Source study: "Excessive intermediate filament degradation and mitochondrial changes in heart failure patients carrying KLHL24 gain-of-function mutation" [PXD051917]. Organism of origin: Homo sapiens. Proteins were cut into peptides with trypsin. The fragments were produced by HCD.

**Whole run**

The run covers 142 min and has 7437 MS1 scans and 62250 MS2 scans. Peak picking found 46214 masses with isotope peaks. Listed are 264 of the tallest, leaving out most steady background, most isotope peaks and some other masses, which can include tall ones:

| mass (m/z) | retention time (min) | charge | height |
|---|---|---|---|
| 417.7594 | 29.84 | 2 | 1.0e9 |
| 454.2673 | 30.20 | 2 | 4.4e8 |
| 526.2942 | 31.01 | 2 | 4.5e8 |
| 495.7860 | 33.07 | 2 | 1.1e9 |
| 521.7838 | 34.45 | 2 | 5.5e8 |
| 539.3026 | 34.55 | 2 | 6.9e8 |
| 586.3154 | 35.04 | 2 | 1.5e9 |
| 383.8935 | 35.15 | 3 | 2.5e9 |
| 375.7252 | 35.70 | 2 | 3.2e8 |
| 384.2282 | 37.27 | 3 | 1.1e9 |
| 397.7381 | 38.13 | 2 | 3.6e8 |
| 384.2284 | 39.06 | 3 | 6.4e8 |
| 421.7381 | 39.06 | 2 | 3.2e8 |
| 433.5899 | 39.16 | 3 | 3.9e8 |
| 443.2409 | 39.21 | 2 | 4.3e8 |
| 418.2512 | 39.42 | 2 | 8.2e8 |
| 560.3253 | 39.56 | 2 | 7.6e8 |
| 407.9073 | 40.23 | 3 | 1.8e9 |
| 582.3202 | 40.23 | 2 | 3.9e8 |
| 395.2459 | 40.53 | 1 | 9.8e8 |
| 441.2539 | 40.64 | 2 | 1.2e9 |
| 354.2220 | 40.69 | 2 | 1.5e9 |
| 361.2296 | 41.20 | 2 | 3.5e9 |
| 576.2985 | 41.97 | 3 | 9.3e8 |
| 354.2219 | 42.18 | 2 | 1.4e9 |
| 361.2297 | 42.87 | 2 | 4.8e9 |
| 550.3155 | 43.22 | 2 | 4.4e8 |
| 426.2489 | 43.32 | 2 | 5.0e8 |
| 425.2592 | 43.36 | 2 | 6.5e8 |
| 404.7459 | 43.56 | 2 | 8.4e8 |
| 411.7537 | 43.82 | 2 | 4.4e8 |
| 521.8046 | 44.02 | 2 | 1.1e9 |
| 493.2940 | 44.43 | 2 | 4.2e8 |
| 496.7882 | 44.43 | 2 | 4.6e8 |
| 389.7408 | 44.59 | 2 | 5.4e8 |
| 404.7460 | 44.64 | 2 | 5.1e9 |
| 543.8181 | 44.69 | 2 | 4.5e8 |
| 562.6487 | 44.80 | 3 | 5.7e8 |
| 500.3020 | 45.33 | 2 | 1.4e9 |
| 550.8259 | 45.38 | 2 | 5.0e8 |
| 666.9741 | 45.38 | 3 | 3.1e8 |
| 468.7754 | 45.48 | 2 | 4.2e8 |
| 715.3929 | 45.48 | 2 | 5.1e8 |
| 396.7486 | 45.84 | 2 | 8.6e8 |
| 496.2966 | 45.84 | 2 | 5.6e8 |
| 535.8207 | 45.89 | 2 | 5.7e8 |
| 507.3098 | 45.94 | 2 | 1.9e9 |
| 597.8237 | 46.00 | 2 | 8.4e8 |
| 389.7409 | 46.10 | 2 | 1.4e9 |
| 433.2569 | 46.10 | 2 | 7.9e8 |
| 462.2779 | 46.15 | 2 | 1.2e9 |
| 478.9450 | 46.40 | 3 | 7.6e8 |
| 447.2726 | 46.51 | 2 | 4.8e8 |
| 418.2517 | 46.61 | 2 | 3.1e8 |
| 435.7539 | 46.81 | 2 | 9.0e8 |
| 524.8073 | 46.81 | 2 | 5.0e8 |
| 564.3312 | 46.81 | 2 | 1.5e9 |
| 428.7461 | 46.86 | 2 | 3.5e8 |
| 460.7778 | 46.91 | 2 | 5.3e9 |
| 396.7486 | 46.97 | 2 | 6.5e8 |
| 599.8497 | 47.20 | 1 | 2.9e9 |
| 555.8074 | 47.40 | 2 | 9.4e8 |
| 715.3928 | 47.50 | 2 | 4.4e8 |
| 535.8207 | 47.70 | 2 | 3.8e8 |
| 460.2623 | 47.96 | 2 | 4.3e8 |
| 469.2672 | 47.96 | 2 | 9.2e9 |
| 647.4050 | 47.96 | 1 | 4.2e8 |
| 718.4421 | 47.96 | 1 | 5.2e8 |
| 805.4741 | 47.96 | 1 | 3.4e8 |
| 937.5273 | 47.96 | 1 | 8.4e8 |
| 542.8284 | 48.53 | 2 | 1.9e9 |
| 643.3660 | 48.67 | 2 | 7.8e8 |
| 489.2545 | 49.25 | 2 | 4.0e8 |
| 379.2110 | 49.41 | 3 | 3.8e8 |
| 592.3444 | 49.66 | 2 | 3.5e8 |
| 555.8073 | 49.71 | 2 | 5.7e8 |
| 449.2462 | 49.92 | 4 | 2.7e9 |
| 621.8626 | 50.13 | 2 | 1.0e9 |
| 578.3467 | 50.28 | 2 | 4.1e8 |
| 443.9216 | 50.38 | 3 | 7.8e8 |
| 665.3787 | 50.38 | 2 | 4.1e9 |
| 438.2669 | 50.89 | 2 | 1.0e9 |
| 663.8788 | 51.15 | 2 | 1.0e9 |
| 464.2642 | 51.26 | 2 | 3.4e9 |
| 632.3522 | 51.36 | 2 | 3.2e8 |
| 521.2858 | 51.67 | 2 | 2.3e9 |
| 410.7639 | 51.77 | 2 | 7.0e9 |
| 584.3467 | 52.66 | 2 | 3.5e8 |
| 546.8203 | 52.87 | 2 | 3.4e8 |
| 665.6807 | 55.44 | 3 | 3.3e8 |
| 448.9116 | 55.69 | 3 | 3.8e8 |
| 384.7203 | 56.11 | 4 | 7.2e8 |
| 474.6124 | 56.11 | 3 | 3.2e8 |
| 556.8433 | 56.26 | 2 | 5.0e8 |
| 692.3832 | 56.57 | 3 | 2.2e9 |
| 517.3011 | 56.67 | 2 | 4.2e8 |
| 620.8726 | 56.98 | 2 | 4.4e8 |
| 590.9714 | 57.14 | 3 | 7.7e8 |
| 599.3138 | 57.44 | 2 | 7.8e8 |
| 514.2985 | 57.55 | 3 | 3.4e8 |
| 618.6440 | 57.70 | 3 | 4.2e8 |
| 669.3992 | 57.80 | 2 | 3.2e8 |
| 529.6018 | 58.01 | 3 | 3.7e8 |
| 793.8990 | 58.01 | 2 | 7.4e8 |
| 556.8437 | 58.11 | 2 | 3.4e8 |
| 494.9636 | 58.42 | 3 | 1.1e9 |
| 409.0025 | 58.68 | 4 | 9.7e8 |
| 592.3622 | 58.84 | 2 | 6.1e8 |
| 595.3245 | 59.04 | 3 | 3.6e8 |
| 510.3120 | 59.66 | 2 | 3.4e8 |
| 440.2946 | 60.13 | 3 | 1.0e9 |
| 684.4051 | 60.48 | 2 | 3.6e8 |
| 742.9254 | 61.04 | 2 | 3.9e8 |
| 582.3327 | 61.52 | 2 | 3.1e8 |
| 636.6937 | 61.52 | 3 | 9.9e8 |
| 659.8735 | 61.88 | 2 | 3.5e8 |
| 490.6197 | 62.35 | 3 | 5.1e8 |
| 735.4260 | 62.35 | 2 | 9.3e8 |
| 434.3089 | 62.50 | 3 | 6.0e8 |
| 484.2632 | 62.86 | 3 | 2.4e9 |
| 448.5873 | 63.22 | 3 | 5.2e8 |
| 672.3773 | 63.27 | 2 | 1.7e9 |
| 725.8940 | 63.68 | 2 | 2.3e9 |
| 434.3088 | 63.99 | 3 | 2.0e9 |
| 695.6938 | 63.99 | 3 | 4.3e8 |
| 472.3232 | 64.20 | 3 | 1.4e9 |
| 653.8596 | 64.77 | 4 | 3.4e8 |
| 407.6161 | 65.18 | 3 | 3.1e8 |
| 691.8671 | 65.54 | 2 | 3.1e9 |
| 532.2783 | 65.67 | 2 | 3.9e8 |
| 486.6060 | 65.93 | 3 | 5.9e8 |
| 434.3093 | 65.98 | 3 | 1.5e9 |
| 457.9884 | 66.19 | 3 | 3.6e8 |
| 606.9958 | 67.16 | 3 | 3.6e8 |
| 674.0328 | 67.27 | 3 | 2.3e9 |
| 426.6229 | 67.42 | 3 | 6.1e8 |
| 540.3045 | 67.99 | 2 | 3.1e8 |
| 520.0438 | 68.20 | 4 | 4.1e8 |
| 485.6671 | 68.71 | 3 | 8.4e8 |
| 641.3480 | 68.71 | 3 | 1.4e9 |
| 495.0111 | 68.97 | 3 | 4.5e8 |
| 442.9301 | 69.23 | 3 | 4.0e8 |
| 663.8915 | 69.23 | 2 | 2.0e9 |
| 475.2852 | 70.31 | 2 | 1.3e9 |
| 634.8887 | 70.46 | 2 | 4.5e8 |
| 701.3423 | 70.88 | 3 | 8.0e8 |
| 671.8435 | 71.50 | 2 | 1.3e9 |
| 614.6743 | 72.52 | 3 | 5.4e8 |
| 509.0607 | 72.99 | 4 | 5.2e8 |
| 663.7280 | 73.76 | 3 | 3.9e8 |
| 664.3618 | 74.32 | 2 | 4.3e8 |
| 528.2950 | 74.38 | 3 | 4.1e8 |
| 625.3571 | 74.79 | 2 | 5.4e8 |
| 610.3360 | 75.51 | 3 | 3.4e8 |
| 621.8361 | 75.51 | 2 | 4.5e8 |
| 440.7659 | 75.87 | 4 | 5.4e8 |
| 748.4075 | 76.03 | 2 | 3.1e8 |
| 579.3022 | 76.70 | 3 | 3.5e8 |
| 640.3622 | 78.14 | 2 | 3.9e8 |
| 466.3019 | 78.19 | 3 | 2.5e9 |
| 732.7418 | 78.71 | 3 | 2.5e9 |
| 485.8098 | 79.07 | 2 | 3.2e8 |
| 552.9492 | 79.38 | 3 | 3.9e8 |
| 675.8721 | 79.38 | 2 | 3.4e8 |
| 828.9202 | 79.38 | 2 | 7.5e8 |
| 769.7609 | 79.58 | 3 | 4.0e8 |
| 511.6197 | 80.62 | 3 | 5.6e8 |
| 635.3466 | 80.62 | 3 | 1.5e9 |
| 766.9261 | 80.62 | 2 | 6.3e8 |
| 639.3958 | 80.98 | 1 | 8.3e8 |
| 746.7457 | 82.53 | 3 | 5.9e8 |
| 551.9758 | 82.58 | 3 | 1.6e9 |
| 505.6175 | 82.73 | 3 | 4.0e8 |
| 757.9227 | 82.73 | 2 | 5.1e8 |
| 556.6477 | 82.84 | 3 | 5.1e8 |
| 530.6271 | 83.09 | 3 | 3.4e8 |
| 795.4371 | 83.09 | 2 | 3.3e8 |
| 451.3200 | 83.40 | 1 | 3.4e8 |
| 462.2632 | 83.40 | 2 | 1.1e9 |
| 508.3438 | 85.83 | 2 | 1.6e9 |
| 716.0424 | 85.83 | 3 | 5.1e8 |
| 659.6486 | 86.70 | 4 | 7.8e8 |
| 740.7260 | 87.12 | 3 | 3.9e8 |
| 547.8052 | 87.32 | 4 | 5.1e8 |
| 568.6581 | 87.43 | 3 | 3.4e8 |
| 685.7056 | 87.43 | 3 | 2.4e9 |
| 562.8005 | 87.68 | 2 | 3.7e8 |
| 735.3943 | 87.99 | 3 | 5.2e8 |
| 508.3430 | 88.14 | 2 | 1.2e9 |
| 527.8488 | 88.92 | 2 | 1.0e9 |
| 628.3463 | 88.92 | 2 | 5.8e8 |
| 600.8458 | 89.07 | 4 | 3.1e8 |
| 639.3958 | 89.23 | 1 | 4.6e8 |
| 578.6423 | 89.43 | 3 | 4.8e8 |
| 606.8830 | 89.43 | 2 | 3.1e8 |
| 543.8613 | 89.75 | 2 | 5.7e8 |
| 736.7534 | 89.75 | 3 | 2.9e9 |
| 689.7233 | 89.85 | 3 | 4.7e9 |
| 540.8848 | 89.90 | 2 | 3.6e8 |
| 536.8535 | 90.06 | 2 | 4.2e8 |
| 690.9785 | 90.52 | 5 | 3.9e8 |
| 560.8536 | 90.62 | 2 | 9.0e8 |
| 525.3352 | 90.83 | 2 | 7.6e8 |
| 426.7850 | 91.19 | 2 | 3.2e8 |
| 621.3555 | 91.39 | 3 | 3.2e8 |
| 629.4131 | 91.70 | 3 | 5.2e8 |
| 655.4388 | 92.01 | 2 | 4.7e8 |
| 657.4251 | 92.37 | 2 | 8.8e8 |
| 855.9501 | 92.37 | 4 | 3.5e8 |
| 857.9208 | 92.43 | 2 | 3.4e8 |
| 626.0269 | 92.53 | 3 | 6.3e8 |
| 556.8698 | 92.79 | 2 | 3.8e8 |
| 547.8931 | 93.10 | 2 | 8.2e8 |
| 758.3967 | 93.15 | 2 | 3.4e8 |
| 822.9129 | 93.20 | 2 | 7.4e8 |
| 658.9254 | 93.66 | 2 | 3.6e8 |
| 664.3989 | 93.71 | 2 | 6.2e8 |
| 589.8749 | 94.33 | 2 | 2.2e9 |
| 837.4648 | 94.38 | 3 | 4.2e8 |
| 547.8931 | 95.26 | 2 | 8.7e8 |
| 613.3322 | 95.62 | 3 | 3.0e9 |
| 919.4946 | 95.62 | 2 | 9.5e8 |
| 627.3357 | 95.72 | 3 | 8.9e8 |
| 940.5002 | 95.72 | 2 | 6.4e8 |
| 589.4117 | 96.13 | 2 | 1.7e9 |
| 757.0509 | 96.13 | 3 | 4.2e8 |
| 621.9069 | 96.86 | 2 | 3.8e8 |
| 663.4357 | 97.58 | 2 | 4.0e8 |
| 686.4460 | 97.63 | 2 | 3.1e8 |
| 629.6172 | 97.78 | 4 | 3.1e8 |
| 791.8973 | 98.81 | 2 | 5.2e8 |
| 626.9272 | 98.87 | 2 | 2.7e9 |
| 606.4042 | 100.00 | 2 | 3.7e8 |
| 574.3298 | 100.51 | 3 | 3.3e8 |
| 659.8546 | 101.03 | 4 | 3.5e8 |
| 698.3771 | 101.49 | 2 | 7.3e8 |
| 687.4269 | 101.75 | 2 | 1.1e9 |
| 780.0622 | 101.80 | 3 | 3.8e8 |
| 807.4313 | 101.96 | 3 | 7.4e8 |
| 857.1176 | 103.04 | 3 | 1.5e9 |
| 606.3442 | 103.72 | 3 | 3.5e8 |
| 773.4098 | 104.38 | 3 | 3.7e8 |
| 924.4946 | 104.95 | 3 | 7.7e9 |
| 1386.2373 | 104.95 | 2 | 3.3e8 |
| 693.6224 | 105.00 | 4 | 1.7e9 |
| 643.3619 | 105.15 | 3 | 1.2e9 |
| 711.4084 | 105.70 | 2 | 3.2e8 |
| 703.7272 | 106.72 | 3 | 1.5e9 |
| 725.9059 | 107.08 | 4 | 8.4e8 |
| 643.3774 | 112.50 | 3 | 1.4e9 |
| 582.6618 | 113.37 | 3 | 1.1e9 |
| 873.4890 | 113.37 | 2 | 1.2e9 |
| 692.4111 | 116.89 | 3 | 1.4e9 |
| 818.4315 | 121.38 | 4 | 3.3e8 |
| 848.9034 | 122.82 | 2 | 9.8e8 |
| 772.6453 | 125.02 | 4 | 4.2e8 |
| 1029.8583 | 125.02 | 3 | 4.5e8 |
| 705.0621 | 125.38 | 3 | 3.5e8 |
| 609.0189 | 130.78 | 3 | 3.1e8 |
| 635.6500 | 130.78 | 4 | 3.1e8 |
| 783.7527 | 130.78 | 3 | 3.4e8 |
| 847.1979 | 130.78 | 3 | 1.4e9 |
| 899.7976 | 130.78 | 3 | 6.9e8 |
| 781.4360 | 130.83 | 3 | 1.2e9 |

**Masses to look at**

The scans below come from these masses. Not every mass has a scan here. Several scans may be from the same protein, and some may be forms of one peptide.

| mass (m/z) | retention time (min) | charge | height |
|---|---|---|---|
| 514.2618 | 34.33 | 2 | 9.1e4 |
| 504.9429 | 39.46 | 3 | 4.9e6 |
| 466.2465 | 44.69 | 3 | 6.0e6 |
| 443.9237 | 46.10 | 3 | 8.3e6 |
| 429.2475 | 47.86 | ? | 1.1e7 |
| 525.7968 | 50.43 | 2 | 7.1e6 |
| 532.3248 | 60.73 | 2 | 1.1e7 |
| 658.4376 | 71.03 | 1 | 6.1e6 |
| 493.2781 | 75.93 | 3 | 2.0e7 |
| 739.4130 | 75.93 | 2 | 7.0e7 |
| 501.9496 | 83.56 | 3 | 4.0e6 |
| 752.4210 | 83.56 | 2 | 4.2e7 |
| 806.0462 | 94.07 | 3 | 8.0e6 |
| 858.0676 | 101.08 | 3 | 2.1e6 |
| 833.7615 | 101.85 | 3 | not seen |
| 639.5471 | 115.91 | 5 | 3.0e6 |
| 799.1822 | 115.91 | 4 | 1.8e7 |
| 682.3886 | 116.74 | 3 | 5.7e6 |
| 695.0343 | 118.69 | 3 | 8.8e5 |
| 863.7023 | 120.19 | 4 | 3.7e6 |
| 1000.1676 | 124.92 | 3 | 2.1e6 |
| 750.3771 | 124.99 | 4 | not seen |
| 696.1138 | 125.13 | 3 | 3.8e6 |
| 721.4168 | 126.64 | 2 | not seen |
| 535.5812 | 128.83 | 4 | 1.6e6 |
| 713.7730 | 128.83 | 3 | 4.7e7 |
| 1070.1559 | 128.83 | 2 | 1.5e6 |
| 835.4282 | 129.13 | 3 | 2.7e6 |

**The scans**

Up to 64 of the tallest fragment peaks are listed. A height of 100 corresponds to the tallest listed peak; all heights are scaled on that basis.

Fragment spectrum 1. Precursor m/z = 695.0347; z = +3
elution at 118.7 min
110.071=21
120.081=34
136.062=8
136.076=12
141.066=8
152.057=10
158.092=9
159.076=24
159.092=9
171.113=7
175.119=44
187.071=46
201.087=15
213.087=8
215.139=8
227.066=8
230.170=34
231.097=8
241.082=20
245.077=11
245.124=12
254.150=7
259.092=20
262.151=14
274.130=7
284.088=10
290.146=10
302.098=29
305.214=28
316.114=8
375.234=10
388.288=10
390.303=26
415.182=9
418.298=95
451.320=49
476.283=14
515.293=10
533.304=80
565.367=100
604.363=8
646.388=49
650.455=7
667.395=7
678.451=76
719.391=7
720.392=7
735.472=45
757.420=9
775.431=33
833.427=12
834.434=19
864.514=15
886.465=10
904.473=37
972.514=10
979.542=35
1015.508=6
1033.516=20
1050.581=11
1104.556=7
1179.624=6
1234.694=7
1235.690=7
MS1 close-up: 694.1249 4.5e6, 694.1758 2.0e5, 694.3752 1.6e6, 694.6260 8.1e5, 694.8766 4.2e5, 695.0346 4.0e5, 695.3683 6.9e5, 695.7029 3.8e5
Fragment matches: F immonium 120.081, GT-H2O internal 141.066, y1-NH3 158.092, GT internal 159.076, LG internal 171.113, y1 175.119, GE internal 187.071, AE internal 201.087, TL internal 215.139, ED-H2O internal 227.066, EE-CO internal 231.097, EE-H2O internal 241.082, ED internal 245.077, y2-NH3 245.124, EE internal 259.092, y2 262.151, GED-H2O internal 284.088, GED internal 302.098, tag ion 305.214, EDA internal 316.114, y3 375.234, a1 390.303, LGED internal 415.182, b1 418.298, y4 476.283, y5-H2O 515.293, y5 533.304, b2 565.367, y6 646.388, a3 650.455, b3 678.451, b4 735.472, y7-H2O 757.420, y7 775.431, b5 864.514, y8-H2O 886.465, y8 904.473, b6 979.542, y9-H2O 1015.508, y9 1033.516, b7 1050.581, y10 1104.556, b8 1179.624
Best hit: [+304.2071]-IFLGEDAEEEIGTLSR (0.99)
From: Retinoblastoma-like protein 2 (RBL2, Q08999)

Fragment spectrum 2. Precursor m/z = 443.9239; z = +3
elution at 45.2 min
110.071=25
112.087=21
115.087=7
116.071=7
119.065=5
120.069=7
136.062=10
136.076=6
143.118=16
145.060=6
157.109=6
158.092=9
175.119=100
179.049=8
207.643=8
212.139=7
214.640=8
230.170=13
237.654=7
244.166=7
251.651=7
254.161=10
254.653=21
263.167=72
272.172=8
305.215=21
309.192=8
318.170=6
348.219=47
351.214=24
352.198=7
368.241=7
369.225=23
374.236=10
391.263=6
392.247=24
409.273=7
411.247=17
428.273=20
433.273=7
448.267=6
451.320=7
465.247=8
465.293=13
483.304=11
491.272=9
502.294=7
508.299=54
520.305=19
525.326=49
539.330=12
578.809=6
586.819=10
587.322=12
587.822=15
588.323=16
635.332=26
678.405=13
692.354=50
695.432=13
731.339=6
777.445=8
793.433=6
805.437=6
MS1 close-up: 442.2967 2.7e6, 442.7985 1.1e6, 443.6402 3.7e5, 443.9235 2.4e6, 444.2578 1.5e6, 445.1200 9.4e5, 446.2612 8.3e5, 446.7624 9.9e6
Fragment matches: R-NH3 immonium 112.087, y1-H2O 157.109, y1-NH3 158.092, y1 175.119, y3²⁺ 214.640, PR internal 254.161, y4-NH3²⁺ 254.653, y4²⁺ 263.167, tag ion 305.215, y6²⁺ 348.219, PPR internal 351.214, b1 392.247, y3-NH3 411.247, y3 428.273, b2-H2O 502.294, y4-NH3 508.299, b2 520.305, y4 525.326, b3 635.332, y6-NH3 678.405, b4 692.354, y6 695.432, a5 777.445, y7-NH3 793.433, b5 805.437
Best hit: [+304.2071]-SQDGLPPRR (0.99)
From: Acyl-coenzyme A thioesterase 9, mitochondrial (ACOT9, Q9Y305)

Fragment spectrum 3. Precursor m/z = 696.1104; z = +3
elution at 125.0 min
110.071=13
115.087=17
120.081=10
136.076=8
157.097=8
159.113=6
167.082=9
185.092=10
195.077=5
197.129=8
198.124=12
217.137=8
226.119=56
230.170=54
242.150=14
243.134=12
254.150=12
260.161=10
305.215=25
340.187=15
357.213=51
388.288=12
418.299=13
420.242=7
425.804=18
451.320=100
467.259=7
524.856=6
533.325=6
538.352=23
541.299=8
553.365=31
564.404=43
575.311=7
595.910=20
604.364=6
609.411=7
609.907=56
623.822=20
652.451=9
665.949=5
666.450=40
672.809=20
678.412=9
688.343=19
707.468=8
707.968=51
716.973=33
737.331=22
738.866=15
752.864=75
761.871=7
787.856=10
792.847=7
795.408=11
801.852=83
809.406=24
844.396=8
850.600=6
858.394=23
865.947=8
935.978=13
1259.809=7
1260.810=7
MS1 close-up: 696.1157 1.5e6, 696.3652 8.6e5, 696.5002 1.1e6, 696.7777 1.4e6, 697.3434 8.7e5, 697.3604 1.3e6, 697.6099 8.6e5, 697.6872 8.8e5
Fragment matches: y2-H2O 242.150, y2-NH3 243.134, y2 260.161, tag ion 305.215, y3-NH3 340.187, y3 357.213, b1 418.299, b2²⁺ 425.804, b4²⁺ 524.856, y5 541.299, b5²⁺ 553.365, b6²⁺ 609.907, b7²⁺ 666.450, b8-H2O²⁺ 707.968, b8²⁺ 716.973, b2 850.600
Best hit: [+304.2071]-IK[+304.2071]PTGLLTIPSPQI (0.99)
From: TBC domain-containing protein kinase-like protein (TBCK, Q8TEA7)

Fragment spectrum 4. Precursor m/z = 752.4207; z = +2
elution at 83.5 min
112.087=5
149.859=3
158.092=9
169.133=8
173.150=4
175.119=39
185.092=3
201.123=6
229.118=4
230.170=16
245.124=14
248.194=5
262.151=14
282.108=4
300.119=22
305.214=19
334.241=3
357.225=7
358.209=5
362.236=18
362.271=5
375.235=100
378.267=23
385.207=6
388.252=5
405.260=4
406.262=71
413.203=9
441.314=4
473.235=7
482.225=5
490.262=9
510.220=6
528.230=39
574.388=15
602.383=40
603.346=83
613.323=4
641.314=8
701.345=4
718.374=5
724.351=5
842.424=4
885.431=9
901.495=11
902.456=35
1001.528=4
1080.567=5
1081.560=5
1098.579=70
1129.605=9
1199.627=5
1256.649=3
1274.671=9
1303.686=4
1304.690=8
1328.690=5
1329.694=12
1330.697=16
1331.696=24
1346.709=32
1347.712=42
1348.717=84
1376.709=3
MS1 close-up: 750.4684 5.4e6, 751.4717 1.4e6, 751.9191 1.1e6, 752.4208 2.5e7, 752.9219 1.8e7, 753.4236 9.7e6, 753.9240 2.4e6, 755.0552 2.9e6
Fragment matches: R-NH3 immonium 112.087, y1-NH3 158.092, y1 175.119, PS internal 185.092, IS internal 201.123, DI internal 229.118, y2-NH3 245.124, y2 262.151, PSD-H2O internal 282.108, PSD internal 300.119, tag ion 305.214, y3-H2O 357.225, y3-NH3 358.209, y3 375.235, a1 378.267, b1 406.262, PSDI internal 413.203, y4-NH3 473.235, y4 490.262, PSDID internal 528.230, a3 574.388, b3 602.383, y5 603.346, PSDIDI internal 641.314, y6-NH3 701.345, y6 718.374, y8-NH3 885.431, b6 901.495, y8 902.456, y9 1001.528, y10-H2O 1080.567, y10-NH3 1081.560, y10 1098.579, b8 1129.605
Best hit: [+304.2071]-TPVPSDIDISR (0.99)
From: C-1-tetrahydrofolate synthase, cytoplasmic (MTHFD1, P11586)

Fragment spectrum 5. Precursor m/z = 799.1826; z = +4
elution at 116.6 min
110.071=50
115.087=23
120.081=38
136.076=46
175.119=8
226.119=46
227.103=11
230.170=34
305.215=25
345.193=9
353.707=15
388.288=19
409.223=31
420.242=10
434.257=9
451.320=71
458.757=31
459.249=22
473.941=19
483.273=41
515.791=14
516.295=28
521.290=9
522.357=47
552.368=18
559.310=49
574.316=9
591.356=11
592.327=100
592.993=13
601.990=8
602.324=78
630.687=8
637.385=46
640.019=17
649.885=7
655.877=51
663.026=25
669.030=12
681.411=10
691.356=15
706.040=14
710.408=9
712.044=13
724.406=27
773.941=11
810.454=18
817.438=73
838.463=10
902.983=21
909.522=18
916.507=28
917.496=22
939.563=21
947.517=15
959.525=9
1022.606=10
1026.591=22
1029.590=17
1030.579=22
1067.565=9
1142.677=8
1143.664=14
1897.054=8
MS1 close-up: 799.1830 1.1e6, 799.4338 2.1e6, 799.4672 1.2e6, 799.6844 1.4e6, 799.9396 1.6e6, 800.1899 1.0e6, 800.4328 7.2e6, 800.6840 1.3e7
Fragment matches: H immonium 110.071, F immonium 120.081, Y immonium 136.076, tag ion 305.215, b1 420.242, y1 451.320, b7³⁺ 483.273, b8³⁺ 516.295, y2 522.357, b9³⁺ 559.310, b5²⁺ 591.356, b10³⁺ 602.324, y3 637.385, b11³⁺ 640.019, b6²⁺ 655.877, b12³⁺ 669.030, b13³⁺ 712.044, b7²⁺ 724.406, b8²⁺ 773.941, b9²⁺ 838.463, b10²⁺ 902.983, y5 947.517, b11²⁺ 959.525, b13²⁺ 1067.565
Best hit: [+304.2071]-DSIEK[+304.2071]EHVEEISELFYDAK[+304.2071] (0.99)
From: RuvB-like 1 (RUVBL1, Q9Y265)
Probably mixed in: [+304.2071]-ESAPQVLLPEEEK[+304.2071]IIVEETK[+304.2071], charge 4, m/z 799.21; its peaks: b2 521.290, y2 552.368, b3 592.327, y3 681.411, y4 810.454, b5 817.438, y5 909.522, b6 916.507, y6 1022.606, b7 1029.590, b8 1142.677

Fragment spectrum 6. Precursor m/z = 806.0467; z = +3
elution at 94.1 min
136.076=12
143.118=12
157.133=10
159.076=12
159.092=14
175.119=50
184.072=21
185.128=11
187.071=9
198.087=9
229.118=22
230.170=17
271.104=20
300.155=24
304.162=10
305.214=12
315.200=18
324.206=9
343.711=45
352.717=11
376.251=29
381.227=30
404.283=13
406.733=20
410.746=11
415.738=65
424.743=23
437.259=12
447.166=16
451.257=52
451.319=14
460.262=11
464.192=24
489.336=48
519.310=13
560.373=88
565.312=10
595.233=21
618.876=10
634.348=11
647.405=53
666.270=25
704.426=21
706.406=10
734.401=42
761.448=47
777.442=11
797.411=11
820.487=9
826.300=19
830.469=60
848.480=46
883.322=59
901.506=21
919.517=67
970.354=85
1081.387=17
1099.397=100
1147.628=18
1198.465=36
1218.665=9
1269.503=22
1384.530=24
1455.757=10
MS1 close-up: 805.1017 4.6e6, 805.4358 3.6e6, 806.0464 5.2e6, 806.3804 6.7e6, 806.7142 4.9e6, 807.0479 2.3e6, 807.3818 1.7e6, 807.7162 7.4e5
Fragment matches: LA-CO internal 157.133, AS internal 159.076, y1 175.119, LA internal 185.128, DA internal 187.071, LD internal 229.118, ALD internal 300.155, y2 304.162, tag ion 305.214, b1 376.251, y3-NH3 447.166, y3 464.192, b2 489.336, b3 560.373, y4 595.233, b4 647.405, y5 666.270, b5 704.426, b6 761.448, a7 820.487, y6 826.300, b7-H2O 830.469, b7 848.480, y7 883.322, b8-H2O 901.506, b8 919.517, y8 970.354, y9-H2O 1081.387, y9 1099.397, b10 1147.628, y10 1198.465, b11 1218.665, y11 1269.503, y12 1384.530
Best hit: [+304.2071]-ALASGGSALDAVESGC[+57.0215]AMC[+57.0215]ER (0.99)
From: N(4)-(beta-N-acetylglucosaminyl)-L-asparaginase (AGA, P20933)

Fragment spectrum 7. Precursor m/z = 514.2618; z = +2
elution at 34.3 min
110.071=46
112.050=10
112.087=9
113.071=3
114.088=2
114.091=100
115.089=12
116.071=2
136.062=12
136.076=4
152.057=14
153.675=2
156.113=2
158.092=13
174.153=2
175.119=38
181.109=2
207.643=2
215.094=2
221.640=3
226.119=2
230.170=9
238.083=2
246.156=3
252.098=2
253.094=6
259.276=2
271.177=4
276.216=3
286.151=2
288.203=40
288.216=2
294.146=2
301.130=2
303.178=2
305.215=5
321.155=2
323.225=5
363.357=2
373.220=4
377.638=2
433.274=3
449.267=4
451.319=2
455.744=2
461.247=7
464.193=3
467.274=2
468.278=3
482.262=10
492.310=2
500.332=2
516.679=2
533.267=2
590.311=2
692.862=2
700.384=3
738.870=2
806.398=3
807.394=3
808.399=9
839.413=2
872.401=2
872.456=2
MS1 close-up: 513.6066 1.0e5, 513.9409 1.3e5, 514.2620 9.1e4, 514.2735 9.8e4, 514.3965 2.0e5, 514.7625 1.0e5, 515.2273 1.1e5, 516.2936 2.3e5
Fragment matches: no ion series assigned
Best hit: unknown

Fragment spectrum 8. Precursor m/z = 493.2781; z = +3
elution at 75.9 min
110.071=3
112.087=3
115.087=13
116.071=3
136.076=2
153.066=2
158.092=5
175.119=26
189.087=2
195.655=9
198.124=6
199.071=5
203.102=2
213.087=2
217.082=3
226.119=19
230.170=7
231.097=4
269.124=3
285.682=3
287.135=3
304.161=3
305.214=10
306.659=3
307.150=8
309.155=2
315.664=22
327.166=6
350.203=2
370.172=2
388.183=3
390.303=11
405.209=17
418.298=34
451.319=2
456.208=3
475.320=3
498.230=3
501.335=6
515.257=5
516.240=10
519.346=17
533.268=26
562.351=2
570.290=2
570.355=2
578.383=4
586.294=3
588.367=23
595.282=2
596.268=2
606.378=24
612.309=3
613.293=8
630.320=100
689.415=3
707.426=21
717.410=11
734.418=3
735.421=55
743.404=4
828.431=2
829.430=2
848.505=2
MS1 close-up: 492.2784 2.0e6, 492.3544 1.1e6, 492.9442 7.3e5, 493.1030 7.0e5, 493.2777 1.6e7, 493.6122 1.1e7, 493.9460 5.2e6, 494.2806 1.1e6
Fragment matches: R-NH3 immonium 112.087, y1-NH3 158.092, y1 175.119, TS internal 189.087, PQ-CO internal 198.124, SE-H2O internal 199.071, TE-CO internal 203.102, TE-H2O internal 213.087, SE internal 217.082, PQ internal 226.119, TE internal 231.097, y2-NH3 287.135, y2 304.161, tag ion 305.214, y5-H2O²⁺ 306.659, y5-NH3²⁺ 307.150, PQT-H2O internal 309.155, y5²⁺ 315.664, PQT internal 327.166, y3-NH3 388.183, a1 390.303, y3 405.209, b1 418.298, PQTE internal 456.208, b2-H2O 501.335, y4-H2O 515.257, y4-NH3 516.240, b2 519.346, y4 533.268, a3 578.383, b3-H2O 588.367, b3 606.378, y5-H2O 612.309, y5-NH3 613.293, y5 630.320, a4 707.426, b4-H2O 717.410, b4 735.421, y6 743.404, b5 848.505
Best hit: [+304.2071]-ITSEIPQTER (0.99)
From: SAP domain-containing ribonucleoprotein (SARNP, P82979)

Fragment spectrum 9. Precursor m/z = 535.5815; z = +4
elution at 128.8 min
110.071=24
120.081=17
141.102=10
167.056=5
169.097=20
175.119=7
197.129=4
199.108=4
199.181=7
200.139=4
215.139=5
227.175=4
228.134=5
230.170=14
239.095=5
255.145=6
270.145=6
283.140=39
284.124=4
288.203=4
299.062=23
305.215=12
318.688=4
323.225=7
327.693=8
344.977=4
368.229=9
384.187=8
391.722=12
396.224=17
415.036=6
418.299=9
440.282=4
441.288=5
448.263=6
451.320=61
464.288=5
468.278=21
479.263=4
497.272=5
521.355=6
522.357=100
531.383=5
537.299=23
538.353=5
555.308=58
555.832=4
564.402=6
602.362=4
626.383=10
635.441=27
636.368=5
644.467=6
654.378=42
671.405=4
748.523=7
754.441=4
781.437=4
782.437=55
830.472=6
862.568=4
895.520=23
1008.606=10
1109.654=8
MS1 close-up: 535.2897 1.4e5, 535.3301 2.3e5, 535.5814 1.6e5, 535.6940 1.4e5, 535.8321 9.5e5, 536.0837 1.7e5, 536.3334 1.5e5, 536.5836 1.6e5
Fragment matches: PA-CO internal 141.102, PA internal 169.097, LT-H2O internal 197.129, TP internal 199.108, LL-CO internal 199.181, VQ-CO internal 200.139, LT internal 215.139, LL internal 227.175, VQ internal 228.134, TPA internal 270.145, PAN internal 283.140, tag ion 305.215, TPAN internal 384.187, PANL internal 396.224, a1 440.282, y1 451.320, b1 468.278, y2 522.357, b2-H2O 537.299, b2 555.308, a3 626.383, y3 635.441, b3-H2O 636.368, b3 654.378, y4 748.523, a4 754.441, b4 782.437, y5 862.568, b5 895.520, b6 1008.606, b7 1109.654
Best hit: [+304.2071]-YSVQLLTPANLLAK[+304.2071] (0.99)
From: RuvB-like 1 (RUVBL1, Q9Y265)

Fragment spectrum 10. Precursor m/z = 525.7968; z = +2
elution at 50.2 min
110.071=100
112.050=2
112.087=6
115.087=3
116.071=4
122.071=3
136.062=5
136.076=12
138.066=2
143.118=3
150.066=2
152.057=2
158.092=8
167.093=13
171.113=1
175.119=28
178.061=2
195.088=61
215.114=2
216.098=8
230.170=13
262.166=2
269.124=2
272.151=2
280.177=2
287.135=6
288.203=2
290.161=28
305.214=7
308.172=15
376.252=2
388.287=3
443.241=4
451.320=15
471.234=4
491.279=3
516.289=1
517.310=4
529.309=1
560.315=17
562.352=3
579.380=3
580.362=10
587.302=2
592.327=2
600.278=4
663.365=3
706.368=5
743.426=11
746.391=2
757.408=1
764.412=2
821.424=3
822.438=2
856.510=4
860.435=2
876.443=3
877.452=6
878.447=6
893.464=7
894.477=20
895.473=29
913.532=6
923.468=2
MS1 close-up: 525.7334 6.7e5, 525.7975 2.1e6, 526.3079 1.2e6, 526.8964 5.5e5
Fragment matches: R-NH3 immonium 112.087, y1-NH3 158.092, y1 175.119, y2-NH3 215.114, y6-NH3²⁺ 272.151, tag ion 305.214, b1 376.252, b2 491.279, y6 560.315, b3 592.327, b5 706.368
Best hit: [+304.2071]-ADTGGLGR (0.90)
From: Retinoblastoma-like protein 2 (RBL2, Q08999)

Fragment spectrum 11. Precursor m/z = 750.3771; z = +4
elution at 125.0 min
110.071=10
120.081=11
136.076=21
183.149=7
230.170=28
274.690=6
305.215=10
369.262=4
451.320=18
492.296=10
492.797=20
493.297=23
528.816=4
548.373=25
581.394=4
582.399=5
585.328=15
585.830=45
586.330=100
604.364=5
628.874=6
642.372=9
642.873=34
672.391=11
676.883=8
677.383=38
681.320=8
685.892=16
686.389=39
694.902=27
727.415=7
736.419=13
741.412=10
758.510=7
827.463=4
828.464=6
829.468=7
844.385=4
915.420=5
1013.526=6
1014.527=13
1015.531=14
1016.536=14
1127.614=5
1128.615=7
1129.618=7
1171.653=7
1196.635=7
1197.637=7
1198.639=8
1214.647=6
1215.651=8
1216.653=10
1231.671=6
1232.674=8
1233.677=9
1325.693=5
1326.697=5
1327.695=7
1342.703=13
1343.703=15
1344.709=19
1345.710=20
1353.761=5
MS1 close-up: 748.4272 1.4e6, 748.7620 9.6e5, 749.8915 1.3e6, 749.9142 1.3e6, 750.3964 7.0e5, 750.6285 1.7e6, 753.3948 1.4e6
Fragment matches: F immonium 120.081, Y immonium 136.076, y2²⁺ 274.690, tag ion 305.215, y1 451.320, y2 548.373, b3 681.320, y4 758.510, b4 844.385, b5 915.420
Best hit: [+304.2071]-C[+57.0215]DTYATEFDLEAEEYVPLPK[+304.2071] (0.90)
From: RuvB-like 1 (RUVBL1, Q9Y265)

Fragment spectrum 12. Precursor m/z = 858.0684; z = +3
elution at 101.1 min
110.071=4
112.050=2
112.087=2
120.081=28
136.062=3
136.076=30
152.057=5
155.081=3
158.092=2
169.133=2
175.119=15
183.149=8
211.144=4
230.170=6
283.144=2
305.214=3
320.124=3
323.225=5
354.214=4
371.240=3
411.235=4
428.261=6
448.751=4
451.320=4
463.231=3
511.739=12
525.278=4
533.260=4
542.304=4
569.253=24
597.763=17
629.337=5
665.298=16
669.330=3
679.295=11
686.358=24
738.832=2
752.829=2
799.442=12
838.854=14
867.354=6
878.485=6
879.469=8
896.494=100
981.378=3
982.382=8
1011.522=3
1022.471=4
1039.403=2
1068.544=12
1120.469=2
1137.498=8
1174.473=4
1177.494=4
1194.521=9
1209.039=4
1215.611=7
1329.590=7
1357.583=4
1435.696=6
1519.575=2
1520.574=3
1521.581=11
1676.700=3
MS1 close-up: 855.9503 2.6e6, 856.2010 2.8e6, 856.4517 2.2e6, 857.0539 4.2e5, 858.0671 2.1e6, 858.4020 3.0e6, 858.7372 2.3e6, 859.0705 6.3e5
Fragment matches: R-NH3 immonium 112.087, y1-NH3 158.092, y1 175.119, tag ion 305.214, y15-NH3²⁺ 838.854, b5 879.469, y15-NH3 1676.700
Best hit: [+304.2071]-M[+15.9949]AAERGAGQQQSQEMMEVDR (0.30); else [+304.2071]-FGLYHM[+15.9949]TAHGDDVDFPIGYP (0.15)

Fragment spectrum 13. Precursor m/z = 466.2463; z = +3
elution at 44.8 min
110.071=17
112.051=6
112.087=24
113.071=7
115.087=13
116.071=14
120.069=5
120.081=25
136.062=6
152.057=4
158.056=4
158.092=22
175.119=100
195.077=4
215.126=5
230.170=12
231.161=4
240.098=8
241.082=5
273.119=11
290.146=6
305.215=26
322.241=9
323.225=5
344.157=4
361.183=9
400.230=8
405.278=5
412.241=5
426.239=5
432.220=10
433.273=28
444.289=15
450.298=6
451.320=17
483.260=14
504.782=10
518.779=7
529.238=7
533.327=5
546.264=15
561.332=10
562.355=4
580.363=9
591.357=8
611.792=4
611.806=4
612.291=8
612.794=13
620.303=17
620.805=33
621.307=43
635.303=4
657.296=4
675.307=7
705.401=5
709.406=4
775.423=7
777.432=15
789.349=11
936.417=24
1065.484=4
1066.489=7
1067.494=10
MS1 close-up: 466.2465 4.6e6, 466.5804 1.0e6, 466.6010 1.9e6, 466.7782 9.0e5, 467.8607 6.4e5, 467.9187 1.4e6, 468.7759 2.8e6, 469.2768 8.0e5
Fragment matches: R-NH3 immonium 112.087, F immonium 120.081, y1-NH3 158.092, y1 175.119, b1²⁺ 231.161, y2-NH3 273.119, y2 290.146, tag ion 305.215, y3-NH3 344.157, y3 361.183, b4²⁺ 426.239, y4 432.220, b5²⁺ 483.260, b6²⁺ 518.779, y5-NH3 529.238, y5 546.264, b2-NH3 591.357, b8²⁺ 611.806, y6-H2O 657.296, y6 675.307, b3-NH3 705.401, y7 789.349, y8 936.417
Best hit: [+304.2071]-RFNENAADR (0.99)
From: Zinc finger C2HC domain-containing protein 1A (ZC2HC1A, Q96GY0)

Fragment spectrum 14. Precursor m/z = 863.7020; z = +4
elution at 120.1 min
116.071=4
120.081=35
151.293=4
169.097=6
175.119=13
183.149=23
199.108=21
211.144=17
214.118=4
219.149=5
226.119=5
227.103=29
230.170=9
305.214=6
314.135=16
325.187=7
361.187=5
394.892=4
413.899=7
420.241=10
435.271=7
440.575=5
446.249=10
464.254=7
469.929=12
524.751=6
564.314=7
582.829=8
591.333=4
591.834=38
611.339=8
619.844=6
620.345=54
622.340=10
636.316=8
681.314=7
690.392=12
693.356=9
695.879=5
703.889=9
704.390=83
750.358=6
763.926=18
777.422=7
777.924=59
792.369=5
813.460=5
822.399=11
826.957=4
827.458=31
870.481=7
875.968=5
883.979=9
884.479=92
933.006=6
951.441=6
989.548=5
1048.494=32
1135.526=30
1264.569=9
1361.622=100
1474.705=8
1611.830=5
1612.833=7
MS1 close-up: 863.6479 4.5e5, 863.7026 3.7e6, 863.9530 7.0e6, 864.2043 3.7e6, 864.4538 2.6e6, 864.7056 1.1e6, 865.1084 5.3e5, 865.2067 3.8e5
Fragment matches: F immonium 120.081, PA internal 169.097, y1 175.119, PL-CO internal 183.149, PE-CO internal 199.108, PL internal 211.144, VN internal 214.118, GPA internal 226.119, PE internal 227.103, tag ion 305.214, PES internal 314.135, NPL internal 325.187, FVN internal 361.187, b1 420.241, y3 435.271, y8²⁺ 524.751, y4 564.314, b5-H2O²⁺ 582.829, b5²⁺ 591.834, b6-H2O²⁺ 611.339, b6²⁺ 620.345, b3 636.316, y11²⁺ 681.314, y5 693.356, b8-NH3²⁺ 695.879, b8²⁺ 704.390, b4 750.358, b9²⁺ 777.924, y6 822.399, b10²⁺ 827.458, b11-NH3²⁺ 875.968, b11²⁺ 884.479, b12²⁺ 933.006, y7 951.441, b13²⁺ 989.548, y8 1048.494, y9 1135.526, y10 1264.569, y11 1361.622, y12 1474.705
Best hit: [+304.2071]-DSENK[+304.2071]GPAFVNPLIPESPEEEELFR (0.99)
From: Acyl-coenzyme A thioesterase 9, mitochondrial (ACOT9, Q9Y305)

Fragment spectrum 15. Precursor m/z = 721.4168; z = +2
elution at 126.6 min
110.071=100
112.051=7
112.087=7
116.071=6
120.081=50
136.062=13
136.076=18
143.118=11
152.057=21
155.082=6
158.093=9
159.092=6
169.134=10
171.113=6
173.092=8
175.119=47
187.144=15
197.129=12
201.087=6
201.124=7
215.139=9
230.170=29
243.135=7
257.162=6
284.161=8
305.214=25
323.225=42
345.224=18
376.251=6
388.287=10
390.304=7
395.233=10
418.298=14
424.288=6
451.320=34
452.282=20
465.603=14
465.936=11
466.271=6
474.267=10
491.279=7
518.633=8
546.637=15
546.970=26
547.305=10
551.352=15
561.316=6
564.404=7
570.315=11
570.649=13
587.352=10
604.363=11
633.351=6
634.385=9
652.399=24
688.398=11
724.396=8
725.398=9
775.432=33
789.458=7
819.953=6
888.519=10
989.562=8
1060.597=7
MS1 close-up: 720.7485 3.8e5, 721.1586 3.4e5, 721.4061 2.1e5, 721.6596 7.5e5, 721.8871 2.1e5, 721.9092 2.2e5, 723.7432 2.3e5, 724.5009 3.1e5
Fragment matches: no ion series assigned
Best hit: unknown

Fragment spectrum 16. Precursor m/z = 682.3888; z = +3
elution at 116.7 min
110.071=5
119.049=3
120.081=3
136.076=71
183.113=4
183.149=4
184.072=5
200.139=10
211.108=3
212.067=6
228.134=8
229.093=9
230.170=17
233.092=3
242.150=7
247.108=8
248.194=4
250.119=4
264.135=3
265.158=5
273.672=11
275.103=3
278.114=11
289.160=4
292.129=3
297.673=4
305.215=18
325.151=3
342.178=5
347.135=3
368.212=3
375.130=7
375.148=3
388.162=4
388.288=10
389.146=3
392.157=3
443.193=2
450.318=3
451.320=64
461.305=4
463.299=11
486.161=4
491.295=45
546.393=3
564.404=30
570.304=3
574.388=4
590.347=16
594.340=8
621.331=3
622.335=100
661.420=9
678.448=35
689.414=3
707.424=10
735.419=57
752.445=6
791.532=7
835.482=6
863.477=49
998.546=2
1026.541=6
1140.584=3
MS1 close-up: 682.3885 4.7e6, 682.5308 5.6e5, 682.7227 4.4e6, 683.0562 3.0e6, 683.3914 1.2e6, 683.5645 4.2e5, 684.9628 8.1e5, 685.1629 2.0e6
Fragment matches: Y immonium 136.076, NL-CO internal 200.139, NL internal 228.134, NN internal 229.093, IQ internal 242.150, YN-CO internal 250.119, QY-CO internal 264.135, YN internal 278.114, QY internal 292.129, tag ion 305.215, NNL internal 342.178, YNN internal 392.157, y1 451.320, a1 463.299, b1 491.295, y2-H2O 546.393, y2 564.404, a2 594.340, b2 622.335, y3-NH3 661.420, y3 678.448, a3 707.424, b3 735.419, y4 791.532, a4 835.482, b4 863.477, a5 998.546, b5 1026.541, b6 1140.584
Best hit: [+304.2071]-WMIQYNNLNLK[+304.2071] (0.99)
From: C-1-tetrahydrofolate synthase, cytoplasmic (MTHFD1, P11586)

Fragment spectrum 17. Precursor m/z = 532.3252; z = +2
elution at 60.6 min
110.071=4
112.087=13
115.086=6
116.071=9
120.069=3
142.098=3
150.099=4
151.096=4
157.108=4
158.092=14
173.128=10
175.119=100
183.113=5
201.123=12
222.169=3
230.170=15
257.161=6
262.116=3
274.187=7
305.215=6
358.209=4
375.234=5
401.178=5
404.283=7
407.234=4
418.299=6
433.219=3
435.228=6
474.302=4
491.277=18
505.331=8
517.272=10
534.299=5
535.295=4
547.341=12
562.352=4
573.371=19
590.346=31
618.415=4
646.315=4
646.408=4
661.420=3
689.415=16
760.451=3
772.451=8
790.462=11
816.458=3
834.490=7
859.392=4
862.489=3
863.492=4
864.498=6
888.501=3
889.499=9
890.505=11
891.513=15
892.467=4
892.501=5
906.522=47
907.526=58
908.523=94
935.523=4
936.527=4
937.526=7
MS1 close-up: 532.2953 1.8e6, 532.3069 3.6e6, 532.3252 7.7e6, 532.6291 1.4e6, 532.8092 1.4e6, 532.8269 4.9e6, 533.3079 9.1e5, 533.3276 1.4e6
Fragment matches: R-NH3 immonium 112.087, y1-H2O 157.108, y1-NH3 158.092, y1 175.119, y2-NH3 257.161, y2 274.187, tag ion 305.215, y3-NH3 358.209, y3 375.234, y4 474.302, b2 491.277, a3 562.352, y5 573.371, b3 590.346, a4 661.420, b4 689.415, b5-H2O 772.451, b5 790.462
Best hit: [+304.2071]-GEVVTVR (0.99)
From: Golgi resident protein GCP60 (ACBD3, Q9H3P7)

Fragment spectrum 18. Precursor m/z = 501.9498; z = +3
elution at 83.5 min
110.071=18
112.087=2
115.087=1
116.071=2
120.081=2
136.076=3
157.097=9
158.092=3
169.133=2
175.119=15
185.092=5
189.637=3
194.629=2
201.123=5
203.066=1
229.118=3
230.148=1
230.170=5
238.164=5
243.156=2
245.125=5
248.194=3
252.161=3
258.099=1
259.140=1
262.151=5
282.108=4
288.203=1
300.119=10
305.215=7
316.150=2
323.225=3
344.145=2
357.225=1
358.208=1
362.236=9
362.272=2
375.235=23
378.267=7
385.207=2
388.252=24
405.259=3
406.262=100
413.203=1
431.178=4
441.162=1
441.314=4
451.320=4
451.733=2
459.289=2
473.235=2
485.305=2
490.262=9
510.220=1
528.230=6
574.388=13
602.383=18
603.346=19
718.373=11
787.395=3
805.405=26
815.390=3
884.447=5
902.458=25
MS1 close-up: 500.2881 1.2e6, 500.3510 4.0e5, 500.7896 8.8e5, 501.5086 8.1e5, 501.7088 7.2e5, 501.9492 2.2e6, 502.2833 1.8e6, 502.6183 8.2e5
The same neutral mass as scan 4, in a different charge state and at about the same time. Shared peaks include that scan's b3, y1, y2, y3, y4, y5, y6 and y8.
Fragment matches: R-NH3 immonium 112.087, PS-CO internal 157.097, y1-NH3 158.092, y1 175.119, PS internal 185.092, IS internal 201.123, SD internal 203.066, DI internal 229.118, y2-NH3 245.125, y2 262.151, PSD-H2O internal 282.108, PSD internal 300.119, tag ion 305.215, SDI internal 316.150, DID internal 344.145, y3-H2O 357.225, y3-NH3 358.208, y3 375.235, a1 378.267, b1 406.262, PSDI internal 413.203, SDID internal 431.178, y8²⁺ 451.733, y4-NH3 473.235, b2-H2O 485.305, y4 490.262, PSDID internal 528.230, a3 574.388, b3 602.383, y5 603.346, y6 718.373, y7-H2O 787.395, y7 805.405, y8-H2O 884.447, y8 902.458
Best hit: [+304.2071]-TPVPSDIDISR (0.99)
From: C-1-tetrahydrofolate synthase, cytoplasmic (MTHFD1, P11586)

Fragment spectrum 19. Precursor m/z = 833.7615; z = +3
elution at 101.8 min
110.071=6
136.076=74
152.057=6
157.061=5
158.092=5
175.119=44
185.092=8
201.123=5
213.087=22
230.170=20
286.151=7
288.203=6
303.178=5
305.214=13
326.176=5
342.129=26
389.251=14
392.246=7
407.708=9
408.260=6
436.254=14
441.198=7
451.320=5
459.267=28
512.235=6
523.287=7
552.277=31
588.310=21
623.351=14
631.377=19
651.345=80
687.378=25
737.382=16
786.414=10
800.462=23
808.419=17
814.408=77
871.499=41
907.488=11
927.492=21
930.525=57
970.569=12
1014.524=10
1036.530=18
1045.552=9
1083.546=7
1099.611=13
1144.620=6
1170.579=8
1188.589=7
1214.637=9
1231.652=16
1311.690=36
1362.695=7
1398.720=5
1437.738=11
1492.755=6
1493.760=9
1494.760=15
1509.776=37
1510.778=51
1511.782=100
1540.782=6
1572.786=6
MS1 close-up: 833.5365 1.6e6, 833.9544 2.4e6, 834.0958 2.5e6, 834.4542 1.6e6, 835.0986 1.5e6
Fragment matches: Y immonium 136.076, y1-NH3 158.092, y1 175.119, SP internal 185.092, IS internal 201.123, PD internal 213.087, y2-NH3 286.151, y2 303.178, tag ion 305.214, PDE internal 342.129, b1 392.246, y8²⁺ 436.254, PDEV internal 441.198, y4 459.267, PDEVA internal 512.235, b2 552.277, y5 588.310, a3 623.351, b3 651.345, y6 687.378, a4 786.414, y7 800.462, b4 814.408, y8 871.499, b5 927.492, y9 970.569, b6 1014.524, b7-H2O 1083.546, y10 1099.611, b8-H2O 1170.579, b8 1188.589, y11 1214.637, y12 1311.690, y13 1398.720, y15 1572.786
Best hit: [+304.2071]-SC[+57.0215]VYISSSPDEVALVEGVQR (0.99)
From: Phospholipid-transporting ATPase IH (ATP11A, P98196)
Probably mixed in: [+304.2071]-MSVDAVEIETLR, charge 2, m/z 833.95; its peaks: y2 288.203, y3 389.251, b2 523.287, y5 631.377, b4 737.382, b5 808.419, b6 907.488, y8 930.525, b7 1036.530, y9 1045.552, y10 1144.620, y11 1231.652

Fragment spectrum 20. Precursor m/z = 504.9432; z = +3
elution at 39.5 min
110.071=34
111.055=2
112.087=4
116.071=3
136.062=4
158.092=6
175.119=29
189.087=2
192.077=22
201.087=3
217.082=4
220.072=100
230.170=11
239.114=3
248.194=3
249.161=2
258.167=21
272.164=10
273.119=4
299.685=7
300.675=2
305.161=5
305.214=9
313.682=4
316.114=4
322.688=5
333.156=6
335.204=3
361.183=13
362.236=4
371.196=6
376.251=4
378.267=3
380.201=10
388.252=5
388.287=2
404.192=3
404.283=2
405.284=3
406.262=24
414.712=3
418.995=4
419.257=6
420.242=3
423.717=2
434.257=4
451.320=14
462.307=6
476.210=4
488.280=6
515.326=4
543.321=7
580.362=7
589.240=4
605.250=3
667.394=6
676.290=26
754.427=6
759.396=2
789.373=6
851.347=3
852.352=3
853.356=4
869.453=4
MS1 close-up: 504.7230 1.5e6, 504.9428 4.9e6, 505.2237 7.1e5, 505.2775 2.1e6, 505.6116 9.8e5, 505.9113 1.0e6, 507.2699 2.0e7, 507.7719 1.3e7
Fragment matches: H immonium 110.071, b2²⁺ 272.164, tag ion 305.214, b3-H2O²⁺ 313.682, b3²⁺ 322.688, b4-H2O²⁺ 371.196, a1 378.267, b4²⁺ 380.201, b1 406.262, b5-H2O²⁺ 414.712, b5²⁺ 423.717, y1 451.320, a2 515.326, b2 543.321, y2 580.362, y3 667.394, y4 754.427, b4 759.396, y5 869.453
Best hit: [+304.2071]-THTDSSEK[+304.2071] (0.99)
From: Golgi resident protein GCP60 (ACBD3, Q9H3P7)

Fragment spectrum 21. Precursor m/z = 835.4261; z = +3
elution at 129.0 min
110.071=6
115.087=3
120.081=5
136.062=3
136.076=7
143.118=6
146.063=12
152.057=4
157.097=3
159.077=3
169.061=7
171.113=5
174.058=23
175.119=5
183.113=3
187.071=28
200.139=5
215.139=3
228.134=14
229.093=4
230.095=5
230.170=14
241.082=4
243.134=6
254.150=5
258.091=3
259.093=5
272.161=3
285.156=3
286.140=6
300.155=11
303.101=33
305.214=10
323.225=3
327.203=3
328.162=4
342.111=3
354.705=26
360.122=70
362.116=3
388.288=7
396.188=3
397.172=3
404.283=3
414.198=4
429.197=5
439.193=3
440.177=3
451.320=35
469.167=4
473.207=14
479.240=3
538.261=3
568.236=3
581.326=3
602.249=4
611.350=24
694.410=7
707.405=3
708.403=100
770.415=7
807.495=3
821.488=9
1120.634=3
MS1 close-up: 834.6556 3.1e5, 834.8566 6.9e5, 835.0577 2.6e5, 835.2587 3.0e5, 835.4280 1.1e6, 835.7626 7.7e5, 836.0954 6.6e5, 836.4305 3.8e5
Fragment matches: GL-CO internal 143.118, a1 146.063, GV internal 157.097, EG-CO internal 159.077, EG-H2O internal 169.061, GL internal 171.113, b1 174.058, EG internal 187.071, VQ-CO internal 200.139, LE-CO internal 215.139, VQ internal 228.134, NGG internal 229.093, PC[+57.0215]-CO internal 230.095, EE-H2O internal 241.082, LE internal 243.134, PC[+57.0215] internal 258.091, EE internal 259.093, QVG internal 285.156, VGE internal 286.140, EGL internal 300.155, b2 303.101, tag ion 305.214, VVQ internal 327.203, NGGV internal 328.162, b3-H2O 342.111, y3²⁺ 354.705, b3 360.122, QVGE internal 414.198, EGLE internal 429.197, y1 451.320, b4 473.207, b5 602.249, y2 611.350, y3 708.403, y4 821.488, y7 1120.634
Best hit: [+42.0106]-MEGLEENGGVVQVGELLPC[+57.0215]K[+304.2071] (0.99)
From: Zinc finger C2HC domain-containing protein 1A (ZC2HC1A, Q96GY0)

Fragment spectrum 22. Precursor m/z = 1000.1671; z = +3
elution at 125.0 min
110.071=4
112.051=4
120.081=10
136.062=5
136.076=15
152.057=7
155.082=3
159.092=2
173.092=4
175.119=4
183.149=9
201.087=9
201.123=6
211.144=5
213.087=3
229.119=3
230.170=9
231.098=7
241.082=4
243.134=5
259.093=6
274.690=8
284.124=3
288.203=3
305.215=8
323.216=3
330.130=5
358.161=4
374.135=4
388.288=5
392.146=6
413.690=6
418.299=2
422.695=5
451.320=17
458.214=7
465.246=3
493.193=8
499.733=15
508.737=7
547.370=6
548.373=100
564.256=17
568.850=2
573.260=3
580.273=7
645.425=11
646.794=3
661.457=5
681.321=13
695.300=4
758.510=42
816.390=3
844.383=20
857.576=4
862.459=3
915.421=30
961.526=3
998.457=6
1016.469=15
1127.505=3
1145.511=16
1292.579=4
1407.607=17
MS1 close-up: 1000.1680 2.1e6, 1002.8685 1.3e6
The same neutral mass as scan 11, at another charge and at about the same time. The peaks in common include that scan's b3, b4, b5, y1, y2, y2²⁺ and y4.
Fragment matches: F immonium 120.081, Y immonium 136.076, AT-H2O internal 155.082, AT internal 173.092, PL-CO internal 183.149, EA internal 201.087, DL-CO internal 201.123, PL internal 211.144, TE-H2O internal 213.087, DL internal 229.119, TE internal 231.098, EE-H2O internal 241.082, LE internal 243.134, EE internal 259.093, y2²⁺ 274.690, tag ion 305.215, EAE internal 330.130, DLE internal 358.161, EFD-H2O internal 374.135, EFD internal 392.146, y1 451.320, b1 465.246, TEFD internal 493.193, y2 548.373, b2 580.273, y3 661.457, b3 681.321, y4 758.510, a4 816.390, b4 844.383, y5 857.576, b5 915.421, b6-H2O 998.457, b6 1016.469, b7-H2O 1127.505, b7 1145.511, b8 1292.579, b9 1407.607
Best hit: [+304.2071]-C[+57.0215]DTYATEFDLEAEEYVPLPK[+304.2071] (0.99)
From: RuvB-like 1 (RUVBL1, Q9Y265)

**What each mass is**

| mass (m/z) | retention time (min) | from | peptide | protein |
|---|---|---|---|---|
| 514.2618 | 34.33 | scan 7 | unknown | - |
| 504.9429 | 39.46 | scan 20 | [+304.2071]-THTDSSEK[+304.2071] | ACBD3 |
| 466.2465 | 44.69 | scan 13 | [+304.2071]-RFNENAADR | ZC2HC1A |
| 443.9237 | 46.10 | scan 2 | [+304.2071]-SQDGLPPRR | ACOT9 |
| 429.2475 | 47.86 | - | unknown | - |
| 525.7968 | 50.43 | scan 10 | [+304.2071]-ADTGGLGR | RBL2 |
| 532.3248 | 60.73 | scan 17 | [+304.2071]-GEVVTVR | ACBD3 |
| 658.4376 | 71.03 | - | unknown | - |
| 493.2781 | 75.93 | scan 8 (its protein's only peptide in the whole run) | [+304.2071]-ITSEIPQTER | SARNP (rests on one peptide) |
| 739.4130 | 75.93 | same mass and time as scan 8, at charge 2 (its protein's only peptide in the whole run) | [+304.2071]-ITSEIPQTER | SARNP (rests on one peptide) |
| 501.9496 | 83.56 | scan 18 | [+304.2071]-TPVPSDIDISR | MTHFD1 |
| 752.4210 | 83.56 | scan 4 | [+304.2071]-TPVPSDIDISR | MTHFD1 |
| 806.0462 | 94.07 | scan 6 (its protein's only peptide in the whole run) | [+304.2071]-ALASGGSALDAVESGC[+57.0215]AMC[+57.0215]ER | AGA (rests on one peptide) |
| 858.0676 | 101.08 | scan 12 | [+304.2071]-M[+15.9949]AAERGAGQQQSQEMMEVDR (only a guess) | - |
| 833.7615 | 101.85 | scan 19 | [+304.2071]-SC[+57.0215]VYISSSPDEVALVEGVQR | ATP11A |
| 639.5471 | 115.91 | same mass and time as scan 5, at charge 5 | [+304.2071]-DSIEK[+304.2071]EHVEEISELFYDAK[+304.2071] | RUVBL1 |
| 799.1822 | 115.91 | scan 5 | [+304.2071]-DSIEK[+304.2071]EHVEEISELFYDAK[+304.2071] | RUVBL1 |
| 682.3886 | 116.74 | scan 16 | [+304.2071]-WMIQYNNLNLK[+304.2071] | MTHFD1 |
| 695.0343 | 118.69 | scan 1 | [+304.2071]-IFLGEDAEEEIGTLSR | RBL2 |
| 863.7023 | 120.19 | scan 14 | [+304.2071]-DSENK[+304.2071]GPAFVNPLIPESPEEEELFR | ACOT9 |
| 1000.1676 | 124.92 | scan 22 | [+304.2071]-C[+57.0215]DTYATEFDLEAEEYVPLPK[+304.2071] | RUVBL1 |
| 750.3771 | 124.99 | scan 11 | [+304.2071]-C[+57.0215]DTYATEFDLEAEEYVPLPK[+304.2071] | RUVBL1 |
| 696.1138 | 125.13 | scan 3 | [+304.2071]-IK[+304.2071]PTGLLTIPSPQI | TBCK |
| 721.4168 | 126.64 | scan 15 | unknown | - |
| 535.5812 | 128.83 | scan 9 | [+304.2071]-YSVQLLTPANLLAK[+304.2071] | RUVBL1 |
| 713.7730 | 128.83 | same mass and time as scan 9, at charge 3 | [+304.2071]-YSVQLLTPANLLAK[+304.2071] | RUVBL1 |
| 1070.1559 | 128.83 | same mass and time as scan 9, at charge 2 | [+304.2071]-YSVQLLTPANLLAK[+304.2071] | RUVBL1 |
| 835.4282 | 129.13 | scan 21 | [+42.0106]-MEGLEENGGVVQVGELLPC[+57.0215]K[+304.2071] | ZC2HC1A |

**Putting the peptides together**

- Scans 1 and 10: 2 peptides of Retinoblastoma-like protein 2 (RBL2, Q08999). These scans cover residues 352-367 and 651-658 of its 1139 residues.
- Scans 2 and 14: 2 peptides of Acyl-coenzyme A thioesterase 9, mitochondrial (ACOT9, Q9Y305). These scans cover residues 74-82 and 207-231 of its 439 residues.
- Scans 4, 16 and 18: 2 peptides of C-1-tetrahydrofolate synthase, cytoplasmic (MTHFD1, P11586). These scans cover residues 303-324 of its 935 residues.
- Scans 5, 9, 11 and 22: 3 peptides of RuvB-like 1 (RUVBL1, Q9Y265). These scans cover residues 206-225, 405-418 and 423-441 of its 456 residues.
- Scans 13 and 21: 2 peptides of Zinc finger C2HC domain-containing protein 1A (ZC2HC1A, Q96GY0). These scans cover residues 1-20 and 128-136 of its 325 residues.
- Scans 17 and 20: 2 peptides of Golgi resident protein GCP60 (ACBD3, Q9H3P7). These scans cover residues 340-347 and 400-406 of its 528 residues.